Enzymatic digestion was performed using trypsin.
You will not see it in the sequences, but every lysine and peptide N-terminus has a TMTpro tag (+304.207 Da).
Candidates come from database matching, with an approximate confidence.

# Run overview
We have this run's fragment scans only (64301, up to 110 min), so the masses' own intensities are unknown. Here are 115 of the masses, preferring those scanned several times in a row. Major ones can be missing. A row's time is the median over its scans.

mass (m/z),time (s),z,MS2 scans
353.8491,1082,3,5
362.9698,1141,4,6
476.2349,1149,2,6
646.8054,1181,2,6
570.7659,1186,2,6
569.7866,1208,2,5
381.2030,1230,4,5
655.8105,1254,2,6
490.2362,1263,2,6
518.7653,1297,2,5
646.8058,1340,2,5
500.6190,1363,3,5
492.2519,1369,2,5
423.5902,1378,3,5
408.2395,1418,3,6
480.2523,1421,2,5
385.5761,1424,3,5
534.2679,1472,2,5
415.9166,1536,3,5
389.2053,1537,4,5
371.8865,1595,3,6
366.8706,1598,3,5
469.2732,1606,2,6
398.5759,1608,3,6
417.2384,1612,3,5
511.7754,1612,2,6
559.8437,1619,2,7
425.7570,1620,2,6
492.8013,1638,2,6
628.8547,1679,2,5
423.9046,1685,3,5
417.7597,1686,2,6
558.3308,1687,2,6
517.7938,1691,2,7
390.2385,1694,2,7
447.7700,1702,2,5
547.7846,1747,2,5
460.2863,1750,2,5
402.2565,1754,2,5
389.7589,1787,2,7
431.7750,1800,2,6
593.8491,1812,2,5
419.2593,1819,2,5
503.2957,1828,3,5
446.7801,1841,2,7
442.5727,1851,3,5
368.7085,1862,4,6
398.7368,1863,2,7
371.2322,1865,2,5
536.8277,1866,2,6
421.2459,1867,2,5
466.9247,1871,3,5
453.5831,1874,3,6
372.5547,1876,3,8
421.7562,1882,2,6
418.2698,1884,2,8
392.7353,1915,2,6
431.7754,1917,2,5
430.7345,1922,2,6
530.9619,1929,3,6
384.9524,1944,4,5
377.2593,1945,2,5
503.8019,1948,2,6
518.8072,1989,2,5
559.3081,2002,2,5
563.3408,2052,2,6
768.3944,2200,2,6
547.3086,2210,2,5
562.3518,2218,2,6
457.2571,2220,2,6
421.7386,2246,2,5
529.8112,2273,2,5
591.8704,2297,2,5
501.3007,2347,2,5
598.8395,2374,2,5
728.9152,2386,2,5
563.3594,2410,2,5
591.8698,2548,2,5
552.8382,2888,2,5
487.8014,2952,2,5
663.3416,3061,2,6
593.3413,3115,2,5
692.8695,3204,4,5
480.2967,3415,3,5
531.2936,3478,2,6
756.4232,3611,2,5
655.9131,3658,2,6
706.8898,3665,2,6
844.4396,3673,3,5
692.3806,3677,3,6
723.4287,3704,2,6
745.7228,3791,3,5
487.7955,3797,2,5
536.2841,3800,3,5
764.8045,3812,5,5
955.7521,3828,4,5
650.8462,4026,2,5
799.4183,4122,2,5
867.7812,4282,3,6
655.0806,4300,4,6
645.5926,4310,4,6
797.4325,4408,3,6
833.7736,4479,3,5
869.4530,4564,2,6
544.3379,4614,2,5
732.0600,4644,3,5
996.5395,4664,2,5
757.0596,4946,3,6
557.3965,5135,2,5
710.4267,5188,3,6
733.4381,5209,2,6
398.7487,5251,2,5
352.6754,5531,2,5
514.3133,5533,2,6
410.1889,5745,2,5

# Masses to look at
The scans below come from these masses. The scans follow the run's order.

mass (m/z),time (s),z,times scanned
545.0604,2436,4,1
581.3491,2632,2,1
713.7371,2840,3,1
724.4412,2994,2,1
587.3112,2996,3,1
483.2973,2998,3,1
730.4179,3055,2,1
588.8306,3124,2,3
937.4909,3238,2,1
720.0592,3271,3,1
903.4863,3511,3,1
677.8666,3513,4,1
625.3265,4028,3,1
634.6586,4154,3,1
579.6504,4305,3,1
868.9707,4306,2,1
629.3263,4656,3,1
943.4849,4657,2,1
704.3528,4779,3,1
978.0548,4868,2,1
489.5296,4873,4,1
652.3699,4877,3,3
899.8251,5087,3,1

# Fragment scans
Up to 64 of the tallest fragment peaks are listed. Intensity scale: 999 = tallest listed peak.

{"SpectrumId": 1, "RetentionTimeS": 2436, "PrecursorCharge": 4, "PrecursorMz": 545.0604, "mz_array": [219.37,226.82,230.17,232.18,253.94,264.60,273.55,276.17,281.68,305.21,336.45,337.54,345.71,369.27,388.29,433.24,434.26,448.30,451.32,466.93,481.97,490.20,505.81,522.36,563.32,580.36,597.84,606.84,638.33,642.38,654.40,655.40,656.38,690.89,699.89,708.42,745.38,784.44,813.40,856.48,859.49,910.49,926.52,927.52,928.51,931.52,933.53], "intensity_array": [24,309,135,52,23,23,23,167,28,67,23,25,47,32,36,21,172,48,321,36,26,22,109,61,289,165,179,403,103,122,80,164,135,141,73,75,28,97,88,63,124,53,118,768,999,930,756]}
Likeliest peptide: KSADDSVSAQEK
Conf.: firm
Identified fragments:
606.84  b6++
451.32  y1
563.32  b5++
597.84  b6-H2O++
580.36  y2
690.89  b8-H2O++
656.38  b7++
505.81  b4++
708.42  y3
699.89  b8++
305.21  tag ion
448.30  b3++
345.71  y3-H2O++
369.27  b1++
281.68  y2-H2O++

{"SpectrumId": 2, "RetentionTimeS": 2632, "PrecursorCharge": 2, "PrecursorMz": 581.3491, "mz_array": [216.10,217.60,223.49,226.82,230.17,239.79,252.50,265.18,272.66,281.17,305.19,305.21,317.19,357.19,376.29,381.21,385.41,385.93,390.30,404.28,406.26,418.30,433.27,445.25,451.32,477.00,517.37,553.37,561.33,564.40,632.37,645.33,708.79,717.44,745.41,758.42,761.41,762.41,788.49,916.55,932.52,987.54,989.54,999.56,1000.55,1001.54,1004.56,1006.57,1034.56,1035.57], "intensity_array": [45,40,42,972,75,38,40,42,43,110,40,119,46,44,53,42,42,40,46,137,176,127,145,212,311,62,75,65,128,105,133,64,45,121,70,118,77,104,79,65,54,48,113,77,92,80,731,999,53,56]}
Likeliest peptide: VIAEAQAR
Conf.: good
Identified fragments:
445.25  y4
404.28  b1
717.44  b4
305.21  tag ion
758.42  y7
788.49  b5
517.37  b2
916.55  b6
645.33  y6
376.29  a1
357.19  y3-NH3

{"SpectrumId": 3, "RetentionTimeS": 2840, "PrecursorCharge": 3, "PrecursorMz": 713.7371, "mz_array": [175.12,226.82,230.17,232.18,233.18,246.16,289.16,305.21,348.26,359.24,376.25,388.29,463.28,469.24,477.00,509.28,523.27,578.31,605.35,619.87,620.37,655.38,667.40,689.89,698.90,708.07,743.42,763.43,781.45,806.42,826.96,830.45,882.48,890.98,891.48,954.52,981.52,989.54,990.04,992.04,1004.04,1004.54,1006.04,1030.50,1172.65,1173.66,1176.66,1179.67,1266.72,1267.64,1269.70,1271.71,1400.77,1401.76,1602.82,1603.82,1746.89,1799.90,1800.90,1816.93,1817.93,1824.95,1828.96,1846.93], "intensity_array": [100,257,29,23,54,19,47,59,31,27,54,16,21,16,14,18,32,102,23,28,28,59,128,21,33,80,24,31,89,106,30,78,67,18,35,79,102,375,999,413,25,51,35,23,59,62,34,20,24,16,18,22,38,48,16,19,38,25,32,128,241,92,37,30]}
Likeliest peptide: ASDLDKASQQQLAR
Conf.: firm
Identified fragments:
667.40  y9++
806.42  b5
578.31  b3
175.12  y1
781.45  y11++
708.07  parent-NH3+++
830.45  y7
882.48  y13++
655.38  b7++
305.21  tag ion
376.25  b1
891.48  b11++ 13C
698.90  b8++
348.26  a1
826.96  b10++
620.37  b6++ 13C
619.87  b6++
359.24  y3
743.42  y6
463.28  b2
689.89  b8-H2O++
246.16  y2
890.98  b11++

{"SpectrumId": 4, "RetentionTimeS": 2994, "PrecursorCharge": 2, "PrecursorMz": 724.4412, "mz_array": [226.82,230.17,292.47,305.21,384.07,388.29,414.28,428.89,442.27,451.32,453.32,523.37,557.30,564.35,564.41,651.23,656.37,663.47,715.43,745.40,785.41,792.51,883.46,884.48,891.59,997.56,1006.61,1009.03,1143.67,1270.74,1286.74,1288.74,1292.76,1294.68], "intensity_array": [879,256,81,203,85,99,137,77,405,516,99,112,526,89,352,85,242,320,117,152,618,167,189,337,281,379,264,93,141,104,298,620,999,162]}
Likeliest peptide: HDVEVLK
Conf.: firm
Identified fragments:
785.41  b4
557.30  b2
451.32  y1
442.27  b1
997.56  b6
564.41  y2
884.48  b5
663.47  y3
891.59  y5
1006.61  y6
656.37  b3
305.21  tag ion
792.51  y4
414.28  a1
715.43  parent-H2O++

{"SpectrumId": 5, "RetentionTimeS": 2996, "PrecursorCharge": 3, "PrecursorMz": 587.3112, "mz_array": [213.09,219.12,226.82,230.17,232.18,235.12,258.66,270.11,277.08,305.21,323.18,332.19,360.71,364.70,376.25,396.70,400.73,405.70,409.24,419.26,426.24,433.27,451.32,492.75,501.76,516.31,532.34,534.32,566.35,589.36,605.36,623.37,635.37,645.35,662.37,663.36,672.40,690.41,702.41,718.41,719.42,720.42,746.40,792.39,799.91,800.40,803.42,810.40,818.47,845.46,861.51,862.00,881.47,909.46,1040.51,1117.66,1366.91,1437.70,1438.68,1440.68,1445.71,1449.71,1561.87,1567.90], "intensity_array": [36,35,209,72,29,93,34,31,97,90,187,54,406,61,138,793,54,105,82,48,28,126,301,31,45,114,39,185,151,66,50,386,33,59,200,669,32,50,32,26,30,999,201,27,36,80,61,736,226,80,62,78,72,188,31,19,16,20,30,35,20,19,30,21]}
Likeliest peptide: AGTEM[Oxidation]VMPGDK
Conf.: firm
Identified fragments:
720.42  y4
810.40  b5
663.36  b4
360.71  y4++
623.37  y3
451.32  y1
746.40  b5-CH4SO
909.46  b6
534.32  b3
566.35  y2
376.25  b1
433.27  b2
516.31  b3-H2O
277.08  int EM[Oxidation]
305.21  tag ion
845.46  b6-CH4SO
881.47  a6
645.35  b4-H2O
605.36  y3-H2O
635.37  a4
702.41  y4-H2O
1040.51  b7
270.11  int PGD
426.24  y5++
792.39  b5-H2O

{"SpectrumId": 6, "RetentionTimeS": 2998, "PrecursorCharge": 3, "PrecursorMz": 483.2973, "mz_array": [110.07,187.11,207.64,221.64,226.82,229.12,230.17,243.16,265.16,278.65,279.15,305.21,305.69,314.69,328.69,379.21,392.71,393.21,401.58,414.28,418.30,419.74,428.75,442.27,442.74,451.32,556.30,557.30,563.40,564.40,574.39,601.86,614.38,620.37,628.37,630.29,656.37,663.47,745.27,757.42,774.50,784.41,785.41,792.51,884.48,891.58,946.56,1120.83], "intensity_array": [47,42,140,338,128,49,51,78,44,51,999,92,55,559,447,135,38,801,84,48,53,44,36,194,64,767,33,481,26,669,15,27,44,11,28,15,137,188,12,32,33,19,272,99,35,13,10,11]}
Same neutral mass as scan 4, at another charge and at about the same time. Shared peaks include that scan's b3, b4, b5, y1, y2, y3, y4 and y5.
Likeliest peptide: HDVEVLK
Conf.: firm
Identified fragments:
279.15  b2++
393.21  b4++
451.32  y1
564.40  y2
557.30  b2
328.69  b3++
221.64  b1++
785.41  b4
442.27  b1
663.47  y3
656.37  b3
792.51  y4
305.21  tag ion
442.74  b5++
229.12  int VE
414.28  a1
110.07  H immonium
884.48  b5
774.50  y4-H2O
757.42  a4
628.37  a3
891.58  y5

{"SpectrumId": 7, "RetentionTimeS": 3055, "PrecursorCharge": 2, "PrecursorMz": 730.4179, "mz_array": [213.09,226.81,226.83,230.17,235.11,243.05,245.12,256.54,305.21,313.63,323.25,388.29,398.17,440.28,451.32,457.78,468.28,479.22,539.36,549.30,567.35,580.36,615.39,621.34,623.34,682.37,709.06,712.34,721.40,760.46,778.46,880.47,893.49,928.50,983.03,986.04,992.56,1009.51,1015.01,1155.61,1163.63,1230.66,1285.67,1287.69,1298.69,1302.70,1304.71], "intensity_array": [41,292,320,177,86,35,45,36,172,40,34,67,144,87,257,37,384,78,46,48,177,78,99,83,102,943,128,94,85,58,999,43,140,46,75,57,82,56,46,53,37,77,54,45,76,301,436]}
Likeliest peptide: YVDPTEK
Conf.: good
Identified fragments:
778.46  y4
682.37  b3
468.28  b1
451.32  y1
567.35  b2
305.21  tag ion
893.49  y5
440.28  a1
992.56  y6
580.36  y2
760.46  y4-H2O
1009.51  b6
539.36  a2
880.47  b5
213.09  int DP

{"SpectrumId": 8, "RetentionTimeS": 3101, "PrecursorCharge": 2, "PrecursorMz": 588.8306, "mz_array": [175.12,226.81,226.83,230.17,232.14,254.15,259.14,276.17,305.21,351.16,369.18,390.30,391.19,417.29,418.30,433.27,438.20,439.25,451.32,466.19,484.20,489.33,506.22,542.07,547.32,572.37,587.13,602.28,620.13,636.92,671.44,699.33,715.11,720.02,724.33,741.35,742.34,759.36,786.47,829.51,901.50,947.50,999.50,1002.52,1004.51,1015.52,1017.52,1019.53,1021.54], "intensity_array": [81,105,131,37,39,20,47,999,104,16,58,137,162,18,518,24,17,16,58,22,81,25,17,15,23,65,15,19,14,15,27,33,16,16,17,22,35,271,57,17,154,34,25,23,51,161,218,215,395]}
Likeliest peptide: LPGVN[Deamidated]DTR
Conf.: firm
Identified fragments:
276.17  y2
418.30  b1
759.36  y7
391.19  y3
901.50  b6
390.30  a1
305.21  tag ion
484.20  int PGVN[Deamidated]D
175.12  y1
572.37  b3
369.18  int PGVN[Deamidated]
786.47  b5
259.14  y2-NH3
742.34  y7-NH3
671.44  b4
741.35  y7-H2O
254.15  int PGV
506.22  y4

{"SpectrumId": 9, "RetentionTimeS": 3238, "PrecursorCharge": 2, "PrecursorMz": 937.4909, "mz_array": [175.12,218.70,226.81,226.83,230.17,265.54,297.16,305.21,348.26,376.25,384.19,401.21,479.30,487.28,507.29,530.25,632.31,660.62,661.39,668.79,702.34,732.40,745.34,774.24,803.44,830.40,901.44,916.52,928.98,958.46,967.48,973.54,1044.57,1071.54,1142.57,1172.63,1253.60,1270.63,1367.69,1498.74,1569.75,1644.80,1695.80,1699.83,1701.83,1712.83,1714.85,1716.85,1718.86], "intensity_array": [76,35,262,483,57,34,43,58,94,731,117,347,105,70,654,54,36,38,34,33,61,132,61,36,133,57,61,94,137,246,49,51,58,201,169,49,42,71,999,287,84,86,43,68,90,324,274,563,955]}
Likeliest peptide: AMPQALGAQATEPER
Conf.: firm
Identified fragments:
1367.69  y13
376.25  b1
507.29  b2
401.21  y3
1498.74  y14
958.46  y9
1071.54  y10
1142.57  y11
928.98  parent-NH3++
803.44  b5
732.40  b4
384.19  y3-NH3
479.30  a2
348.26  a1
916.52  b6
175.12  y1
1270.63  y12
1699.83  b14
702.34  y6
901.44  y8
305.21  tag ion
1044.57  b8
830.40  y7
530.25  y4
973.54  b7
1172.63  b9
297.16  int PQA
1253.60  y12-NH3

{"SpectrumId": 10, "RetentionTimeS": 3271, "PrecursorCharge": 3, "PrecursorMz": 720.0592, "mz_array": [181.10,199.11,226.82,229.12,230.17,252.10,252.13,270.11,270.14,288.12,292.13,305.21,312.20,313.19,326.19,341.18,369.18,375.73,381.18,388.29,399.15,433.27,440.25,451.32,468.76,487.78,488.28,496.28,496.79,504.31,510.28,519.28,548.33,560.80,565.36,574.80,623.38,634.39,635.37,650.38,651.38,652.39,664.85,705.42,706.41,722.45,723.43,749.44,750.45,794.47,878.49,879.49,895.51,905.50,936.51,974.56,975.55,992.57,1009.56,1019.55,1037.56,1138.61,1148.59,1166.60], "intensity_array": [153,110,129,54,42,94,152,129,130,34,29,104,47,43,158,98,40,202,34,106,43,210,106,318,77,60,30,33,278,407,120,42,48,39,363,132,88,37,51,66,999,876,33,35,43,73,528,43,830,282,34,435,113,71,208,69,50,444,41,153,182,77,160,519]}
Likeliest peptide: QAFVEGTEPTAASNK
Conf.: firm
Identified fragments:
651.38  b3
652.39  y3
750.45  b4
723.43  y4
1166.60  b8
992.57  y7
879.49  b5
504.31  b2
565.36  y2
451.32  y1
794.47  y5
496.79  y7++
433.27  b1
936.51  b6
1037.56  b7
1148.59  b8-H2O
1019.55  b7-H2O
181.10  int PT-H2O
252.13  int PTA-H2O
270.14  int PTA
270.11  int EGT-H2O
895.51  y6
199.11  int PT
305.21  tag ion
341.18  int PTAA
623.38  a3
1138.61  a8
722.45  a4
974.56  y7-H2O
487.78  y7-H2O++
229.12  int VE
635.37  y3-NH3
975.55  y7-NH3
548.33  y2-NH3
706.41  y4-NH3
1009.56  a7
634.39  y3-H2O
705.42  y4-H2O
288.12  int EGT
878.49  y6-NH3
488.28  y7-NH3++

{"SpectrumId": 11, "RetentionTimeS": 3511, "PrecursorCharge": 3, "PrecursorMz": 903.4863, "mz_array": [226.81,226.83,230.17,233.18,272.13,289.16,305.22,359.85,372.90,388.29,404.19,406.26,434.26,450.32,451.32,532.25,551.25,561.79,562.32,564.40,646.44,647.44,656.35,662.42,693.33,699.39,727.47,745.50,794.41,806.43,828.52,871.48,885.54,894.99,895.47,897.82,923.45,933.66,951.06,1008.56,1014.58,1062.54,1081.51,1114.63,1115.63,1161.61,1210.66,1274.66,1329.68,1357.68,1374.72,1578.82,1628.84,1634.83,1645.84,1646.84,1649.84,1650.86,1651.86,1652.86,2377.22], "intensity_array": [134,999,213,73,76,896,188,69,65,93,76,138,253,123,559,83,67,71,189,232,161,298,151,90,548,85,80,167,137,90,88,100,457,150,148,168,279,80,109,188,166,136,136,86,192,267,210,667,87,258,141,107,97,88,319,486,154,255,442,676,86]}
Likeliest peptide: TEKEWDKADAAFDNR
Conf.: firm
Identified fragments:
289.16  y2
693.33  y6
1210.66  b13++
305.22  tag ion
1008.56  b9++
897.82  parent-NH3+++
656.35  y9++
406.26  b1
951.06  b8++
699.39  b6++
404.19  y3
272.13  y2-NH3
551.25  y4

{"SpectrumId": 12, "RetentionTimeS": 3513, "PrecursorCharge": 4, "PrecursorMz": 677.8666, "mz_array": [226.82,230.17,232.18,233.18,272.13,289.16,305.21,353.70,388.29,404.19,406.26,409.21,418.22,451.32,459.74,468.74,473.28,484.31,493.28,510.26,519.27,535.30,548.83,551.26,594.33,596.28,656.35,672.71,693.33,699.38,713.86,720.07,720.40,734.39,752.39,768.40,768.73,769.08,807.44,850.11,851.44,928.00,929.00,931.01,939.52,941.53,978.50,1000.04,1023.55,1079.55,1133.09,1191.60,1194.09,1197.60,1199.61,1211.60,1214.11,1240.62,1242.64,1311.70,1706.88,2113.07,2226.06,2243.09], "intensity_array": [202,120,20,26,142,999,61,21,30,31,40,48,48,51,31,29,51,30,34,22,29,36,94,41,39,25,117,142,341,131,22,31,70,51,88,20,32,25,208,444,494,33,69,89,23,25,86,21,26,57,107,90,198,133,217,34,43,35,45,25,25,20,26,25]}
Same neutral mass as scan 11, at another charge and at about the same time. Recurring here: scan 11's b1, b6++, y2, y3, y4, y6 and y9++.
Likeliest peptide: TEKEWDKADAAFDNR
Conf.: firm
Identified fragments:
289.16  y2
693.33  y6
807.44  b13+++
672.71  b9+++
272.13  y2-NH3
699.38  b6++
656.35  y9++
548.83  b4++
720.40  b11+++ 13C
305.21  tag ion
551.26  y4
406.26  b1
535.30  b2
768.73  y14+++ 13C
404.19  y3
720.07  b11+++
484.31  b3++
1311.70  y9
713.86  y10++
768.40  y14+++
Likely interfering peptide: GMTGTTTTDGLGYGQIR/3 at m/z 678.35, with y4 473.28, b2 493.28, b3 594.33, b5 752.39, y9 978.50, y10 1079.55

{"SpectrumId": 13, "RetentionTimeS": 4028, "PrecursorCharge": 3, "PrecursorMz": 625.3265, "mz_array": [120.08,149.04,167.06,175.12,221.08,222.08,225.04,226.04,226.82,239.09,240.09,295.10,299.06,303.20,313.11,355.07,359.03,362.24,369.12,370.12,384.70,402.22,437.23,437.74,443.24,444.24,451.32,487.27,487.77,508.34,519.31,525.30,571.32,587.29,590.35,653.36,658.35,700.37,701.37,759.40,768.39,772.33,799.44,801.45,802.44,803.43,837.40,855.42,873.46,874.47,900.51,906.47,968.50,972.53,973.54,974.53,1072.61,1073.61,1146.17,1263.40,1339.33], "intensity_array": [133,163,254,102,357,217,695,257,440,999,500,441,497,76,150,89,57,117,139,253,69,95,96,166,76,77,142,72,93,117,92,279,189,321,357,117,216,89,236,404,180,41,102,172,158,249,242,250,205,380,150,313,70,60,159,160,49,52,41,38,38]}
Likeliest peptide: GYQDSLFTSPEVAR
Conf.: firm
Identified fragments:
759.40  y7
906.47  y8
525.30  b2
855.42  b5
837.40  b5-H2O
658.35  y6
571.32  y5
768.39  b4
120.08  F immonium
362.24  b1
653.36  b3
175.12  y1
968.50  b6

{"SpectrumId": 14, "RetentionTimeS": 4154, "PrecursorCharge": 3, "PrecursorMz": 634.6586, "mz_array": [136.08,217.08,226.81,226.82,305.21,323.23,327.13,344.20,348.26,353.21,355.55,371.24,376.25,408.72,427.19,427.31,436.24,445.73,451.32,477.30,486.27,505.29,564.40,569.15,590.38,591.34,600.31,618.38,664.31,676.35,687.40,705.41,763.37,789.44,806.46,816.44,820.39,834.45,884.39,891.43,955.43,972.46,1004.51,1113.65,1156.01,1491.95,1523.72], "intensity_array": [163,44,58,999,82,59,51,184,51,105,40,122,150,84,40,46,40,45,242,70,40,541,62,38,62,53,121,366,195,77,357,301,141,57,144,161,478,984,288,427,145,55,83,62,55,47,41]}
Likeliest peptide: AELSELAGYNDM[Oxidation]IR
Conf.: firm
Identified fragments:
834.45  b5
505.29  b2
820.39  y7-CH4SO
891.43  y8-CH4SO
618.38  b3
687.40  b4-H2O
705.41  b4
884.39  y7
664.31  y5
136.08  Y immonium
816.44  b5-H2O
376.25  b1
955.43  y8
806.46  a5
763.37  y6-CH4SO
371.24  y3-CH4SO
600.31  y5-CH4SO
1004.51  y9-CH4SO
305.21  tag ion
477.30  a2
590.38  a3
348.26  a1
217.08  int SE
486.27  y4-CH4SO

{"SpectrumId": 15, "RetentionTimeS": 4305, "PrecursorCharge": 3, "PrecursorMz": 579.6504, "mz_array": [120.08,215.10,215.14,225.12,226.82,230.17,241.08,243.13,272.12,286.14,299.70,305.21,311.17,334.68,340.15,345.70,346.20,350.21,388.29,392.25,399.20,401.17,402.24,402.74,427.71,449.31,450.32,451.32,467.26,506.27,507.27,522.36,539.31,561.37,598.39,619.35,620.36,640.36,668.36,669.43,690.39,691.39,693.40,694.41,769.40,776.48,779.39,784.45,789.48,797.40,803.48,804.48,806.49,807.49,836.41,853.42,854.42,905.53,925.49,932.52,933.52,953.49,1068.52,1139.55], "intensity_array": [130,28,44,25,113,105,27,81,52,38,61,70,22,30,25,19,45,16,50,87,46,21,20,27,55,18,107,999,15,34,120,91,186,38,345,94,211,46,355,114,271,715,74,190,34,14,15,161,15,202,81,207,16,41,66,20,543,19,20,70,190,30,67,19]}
Likeliest peptide: SFEEGVDAFK
Conf.: firm
Identified fragments:
451.32  y1
854.42  b5
668.36  b3
598.39  y2
797.40  b4
539.31  b2
784.45  y4
120.08  F immonium
669.43  y3
392.25  b1
305.21  tag ion
1068.52  b7
836.41  b5-H2O
299.70  y2++
272.12  int GVD
640.36  a3
286.14  int EGV
769.40  a4
953.49  b6
215.10  int VD
401.17  int EGVD
925.49  a6
1139.55  b8
779.39  b4-H2O

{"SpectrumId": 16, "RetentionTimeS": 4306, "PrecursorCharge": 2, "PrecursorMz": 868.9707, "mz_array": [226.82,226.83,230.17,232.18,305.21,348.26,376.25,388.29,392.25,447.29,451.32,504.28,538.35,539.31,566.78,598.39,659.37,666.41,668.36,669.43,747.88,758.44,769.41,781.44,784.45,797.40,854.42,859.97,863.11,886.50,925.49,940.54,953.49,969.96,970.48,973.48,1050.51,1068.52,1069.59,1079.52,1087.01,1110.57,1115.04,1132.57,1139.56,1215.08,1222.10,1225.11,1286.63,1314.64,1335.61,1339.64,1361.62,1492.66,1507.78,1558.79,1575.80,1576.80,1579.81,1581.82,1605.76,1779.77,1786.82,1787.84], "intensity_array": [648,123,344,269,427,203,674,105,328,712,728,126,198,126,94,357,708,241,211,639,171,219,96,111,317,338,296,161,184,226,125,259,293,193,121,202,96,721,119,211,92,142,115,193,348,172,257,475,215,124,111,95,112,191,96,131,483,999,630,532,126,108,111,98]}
The same neutral mass as scan 15, in a different charge state and at about the same time. The peaks in common include scan 15's b5, b6, b7, b8, y1, y2, y3 and y4.
Likeliest peptide: SFEEGVDAFK
Conf.: firm
Identified fragments:
451.32  y1
1068.52  b7
669.43  y3
305.21  tag ion
598.39  y2
1139.56  b8
797.40  b4
392.25  b1
784.45  y4
854.42  b5
953.49  b6
940.54  y6
1286.63  b9
668.36  b3
859.97  parent-H2O++
539.31  b2
925.49  a6
1069.59  y7
1050.51  b7-H2O
769.41  a4

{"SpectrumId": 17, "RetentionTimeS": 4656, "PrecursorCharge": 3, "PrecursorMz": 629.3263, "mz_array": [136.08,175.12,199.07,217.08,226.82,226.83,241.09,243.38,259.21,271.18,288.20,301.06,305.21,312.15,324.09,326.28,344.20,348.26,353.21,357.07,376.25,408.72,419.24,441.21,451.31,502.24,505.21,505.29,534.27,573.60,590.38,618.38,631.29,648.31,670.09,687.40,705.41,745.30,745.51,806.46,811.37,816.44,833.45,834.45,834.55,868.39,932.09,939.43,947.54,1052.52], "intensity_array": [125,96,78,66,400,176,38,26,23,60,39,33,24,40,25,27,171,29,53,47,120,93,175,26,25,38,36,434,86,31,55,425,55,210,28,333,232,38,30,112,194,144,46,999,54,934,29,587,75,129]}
Relative to scan 14, the neutral mass is about 16.00 Da lighter. The peaks in common include scan 14's b1, b2, b3, b4 and b5. Shifted by that mass: that scan's y5 to 648.31, y7 to 868.39, y8 to 939.43.
Likeliest peptide: AELSELAGYNDMIR
Conf.: firm
Identified fragments:
834.45  b5
868.39  y7
939.43  y8
505.29  b2
618.38  b3
687.40  b4-H2O
705.41  b4
648.31  y5
811.37  y6
419.24  y3
816.44  b5-H2O
1052.52  y9
136.08  Y immonium
376.25  b1
806.46  a5
175.12  y1
534.27  y4
199.07  int SE-H2O
947.54  b6
217.08  int SE
271.18  y2-NH3
590.38  a3
631.29  y5-NH3
288.20  y2
348.26  a1
305.21  tag ion

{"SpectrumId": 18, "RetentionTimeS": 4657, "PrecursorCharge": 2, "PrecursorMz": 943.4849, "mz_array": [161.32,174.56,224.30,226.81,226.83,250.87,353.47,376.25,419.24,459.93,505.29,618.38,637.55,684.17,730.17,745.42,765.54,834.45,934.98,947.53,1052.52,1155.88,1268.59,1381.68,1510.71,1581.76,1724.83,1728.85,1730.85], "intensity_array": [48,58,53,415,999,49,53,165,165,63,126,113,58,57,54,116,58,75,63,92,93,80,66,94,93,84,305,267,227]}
Same neutral mass as scan 17, in a different charge state and at about the same time. The peaks in common include that scan's b1, b2, b3, b5, b6, y3 and y9.
Likeliest peptide: AELSELAGYNDMIR
Conf.: good
Identified fragments:
419.24  y3
376.25  b1
505.29  b2
618.38  b3
1381.68  y12
1052.52  y9
1510.71  y13
947.53  b6
834.45  b5
1268.59  y11
934.98  parent-NH3++

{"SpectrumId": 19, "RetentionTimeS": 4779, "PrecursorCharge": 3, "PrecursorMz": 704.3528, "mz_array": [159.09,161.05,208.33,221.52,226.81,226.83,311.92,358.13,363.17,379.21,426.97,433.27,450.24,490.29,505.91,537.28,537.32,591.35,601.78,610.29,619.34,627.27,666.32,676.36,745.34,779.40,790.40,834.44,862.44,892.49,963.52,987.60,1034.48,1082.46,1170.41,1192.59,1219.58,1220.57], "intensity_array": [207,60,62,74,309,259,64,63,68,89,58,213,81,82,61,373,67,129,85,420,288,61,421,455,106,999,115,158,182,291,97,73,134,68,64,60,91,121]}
Likeliest peptide: QGEGWGDNAILESAGFR
Conf.: firm
Identified fragments:
779.40  y7
676.36  b4
666.32  y6
537.28  y5
892.49  y8
619.34  b3
433.27  b1
159.09  W immonium
862.44  b5
834.44  a5
1034.48  b7
591.35  a3
963.52  y9
379.21  y3
490.29  b2
450.24  y4
363.17  int SAGF
358.13  int GDNA
1192.59  y11

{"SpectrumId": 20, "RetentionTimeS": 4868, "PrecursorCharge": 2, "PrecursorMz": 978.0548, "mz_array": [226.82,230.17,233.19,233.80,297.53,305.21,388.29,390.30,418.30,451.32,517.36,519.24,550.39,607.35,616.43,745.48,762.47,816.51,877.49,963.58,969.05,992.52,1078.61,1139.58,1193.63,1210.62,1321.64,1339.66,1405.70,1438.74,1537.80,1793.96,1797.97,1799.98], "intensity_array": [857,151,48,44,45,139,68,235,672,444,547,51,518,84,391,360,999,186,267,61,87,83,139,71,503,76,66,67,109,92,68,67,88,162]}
Likeliest peptide: IVVEAFDDPDVK
Conf.: firm
Identified fragments:
762.47  y4
418.30  b1
517.36  b2
550.39  y2
1193.63  b8
451.32  y1
616.43  b3
745.48  b4
877.49  y5
390.30  a1
816.51  b5
1078.61  b7
305.21  tag ion
1405.70  b10
1438.74  y10
969.05  parent-H2O++
992.52  y6
1210.62  y8
1139.58  y7
1537.80  y11
1339.66  y9
1321.64  y9-H2O
963.58  b6

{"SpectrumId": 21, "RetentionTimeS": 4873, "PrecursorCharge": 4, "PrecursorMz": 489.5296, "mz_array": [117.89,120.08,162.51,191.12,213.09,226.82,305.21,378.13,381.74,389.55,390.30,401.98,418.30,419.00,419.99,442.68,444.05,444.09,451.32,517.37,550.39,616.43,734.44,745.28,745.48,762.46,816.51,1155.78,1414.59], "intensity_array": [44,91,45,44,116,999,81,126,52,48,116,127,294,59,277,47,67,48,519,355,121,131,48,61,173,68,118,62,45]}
The same neutral mass as scan 20, in a different charge state and at about the same time. Recurring here: scan 20's b1, b2, b3, b4, b5, y1, y2 and y4.
Likeliest peptide: IVVEAFDDPDVK
Conf.: firm
Identified fragments:
451.32  y1
517.37  b2
418.30  b1
745.48  b4
616.43  b3
378.13  int FDD
550.39  y2
816.51  b5
213.09  int DP
390.30  a1
120.08  F immonium
305.21  tag ion
762.46  y4
381.74  y4++

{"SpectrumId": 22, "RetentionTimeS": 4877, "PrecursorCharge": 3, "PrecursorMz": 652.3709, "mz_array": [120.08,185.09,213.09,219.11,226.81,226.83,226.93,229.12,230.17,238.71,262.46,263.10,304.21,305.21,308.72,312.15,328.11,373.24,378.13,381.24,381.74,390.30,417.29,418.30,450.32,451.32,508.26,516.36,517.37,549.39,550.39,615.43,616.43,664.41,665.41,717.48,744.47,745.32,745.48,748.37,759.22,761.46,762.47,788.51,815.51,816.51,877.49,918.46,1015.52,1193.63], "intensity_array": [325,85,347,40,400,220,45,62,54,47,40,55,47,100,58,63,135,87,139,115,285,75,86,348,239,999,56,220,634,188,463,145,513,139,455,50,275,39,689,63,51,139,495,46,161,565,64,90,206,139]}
Same neutral mass as scan 21, at another charge and at about the same time. The peaks in common include that scan's b2, b3, b4, b5, y1, y2, y4 and y4++.
Likeliest peptide: IVVEAFDDPDVK
Conf.: firm
Identified fragments:
451.32  y1
745.48  b4
517.37  b2
816.51  b5
616.43  b3
762.47  y4
550.39  y2
665.41  y3
418.30  b1
213.09  int DP
120.08  F immonium
381.74  y4++
1193.63  b8
378.13  int FDD
328.11  int DDP
305.21  tag ion
185.09  int DP-CO
390.30  a1
877.49  y5
312.15  int PDV
229.12  int VE
263.10  int FD
717.48  a4
219.11  int AF

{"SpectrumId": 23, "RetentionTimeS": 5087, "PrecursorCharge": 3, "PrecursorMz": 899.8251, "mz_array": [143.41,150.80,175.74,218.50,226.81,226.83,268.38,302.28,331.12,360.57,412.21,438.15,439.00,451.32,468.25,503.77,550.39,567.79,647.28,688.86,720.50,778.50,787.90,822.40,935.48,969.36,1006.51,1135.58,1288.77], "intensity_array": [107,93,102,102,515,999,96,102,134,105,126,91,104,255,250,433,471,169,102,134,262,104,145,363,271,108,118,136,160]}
Likeliest peptide: MQEEIAQLEVTGESGAGLVK
Conf.: good
Identified fragments:
550.39  y2
822.40  b4
935.48  b5
720.50  y4
451.32  y1
1006.51  b6

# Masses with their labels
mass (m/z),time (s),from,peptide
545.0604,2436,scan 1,KSADDSVSAQEK
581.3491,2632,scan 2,VIAEAQAR
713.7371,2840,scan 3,ASDLDKASQQQLAR
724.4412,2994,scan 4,HDVEVLK
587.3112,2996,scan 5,AGTEM[Oxidation]VMPGDK
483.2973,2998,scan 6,HDVEVLK
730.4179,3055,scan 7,YVDPTEK
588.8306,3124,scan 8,LPGVN[Deamidated]DTR
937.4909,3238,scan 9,AMPQALGAQATEPER
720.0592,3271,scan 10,QAFVEGTEPTAASNK
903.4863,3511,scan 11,TEKEWDKADAAFDNR
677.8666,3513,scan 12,TEKEWDKADAAFDNR
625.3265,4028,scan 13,GYQDSLFTSPEVAR
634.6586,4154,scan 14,AELSELAGYNDM[Oxidation]IR
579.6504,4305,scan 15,SFEEGVDAFK
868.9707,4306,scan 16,SFEEGVDAFK
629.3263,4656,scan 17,AELSELAGYNDMIR
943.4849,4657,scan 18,AELSELAGYNDMIR
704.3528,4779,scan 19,QGEGWGDNAILESAGFR
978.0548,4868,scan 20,IVVEAFDDPDVK
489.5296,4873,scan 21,IVVEAFDDPDVK
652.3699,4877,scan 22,IVVEAFDDPDVK
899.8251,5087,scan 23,MQEEIAQLEVTGESGAGLVK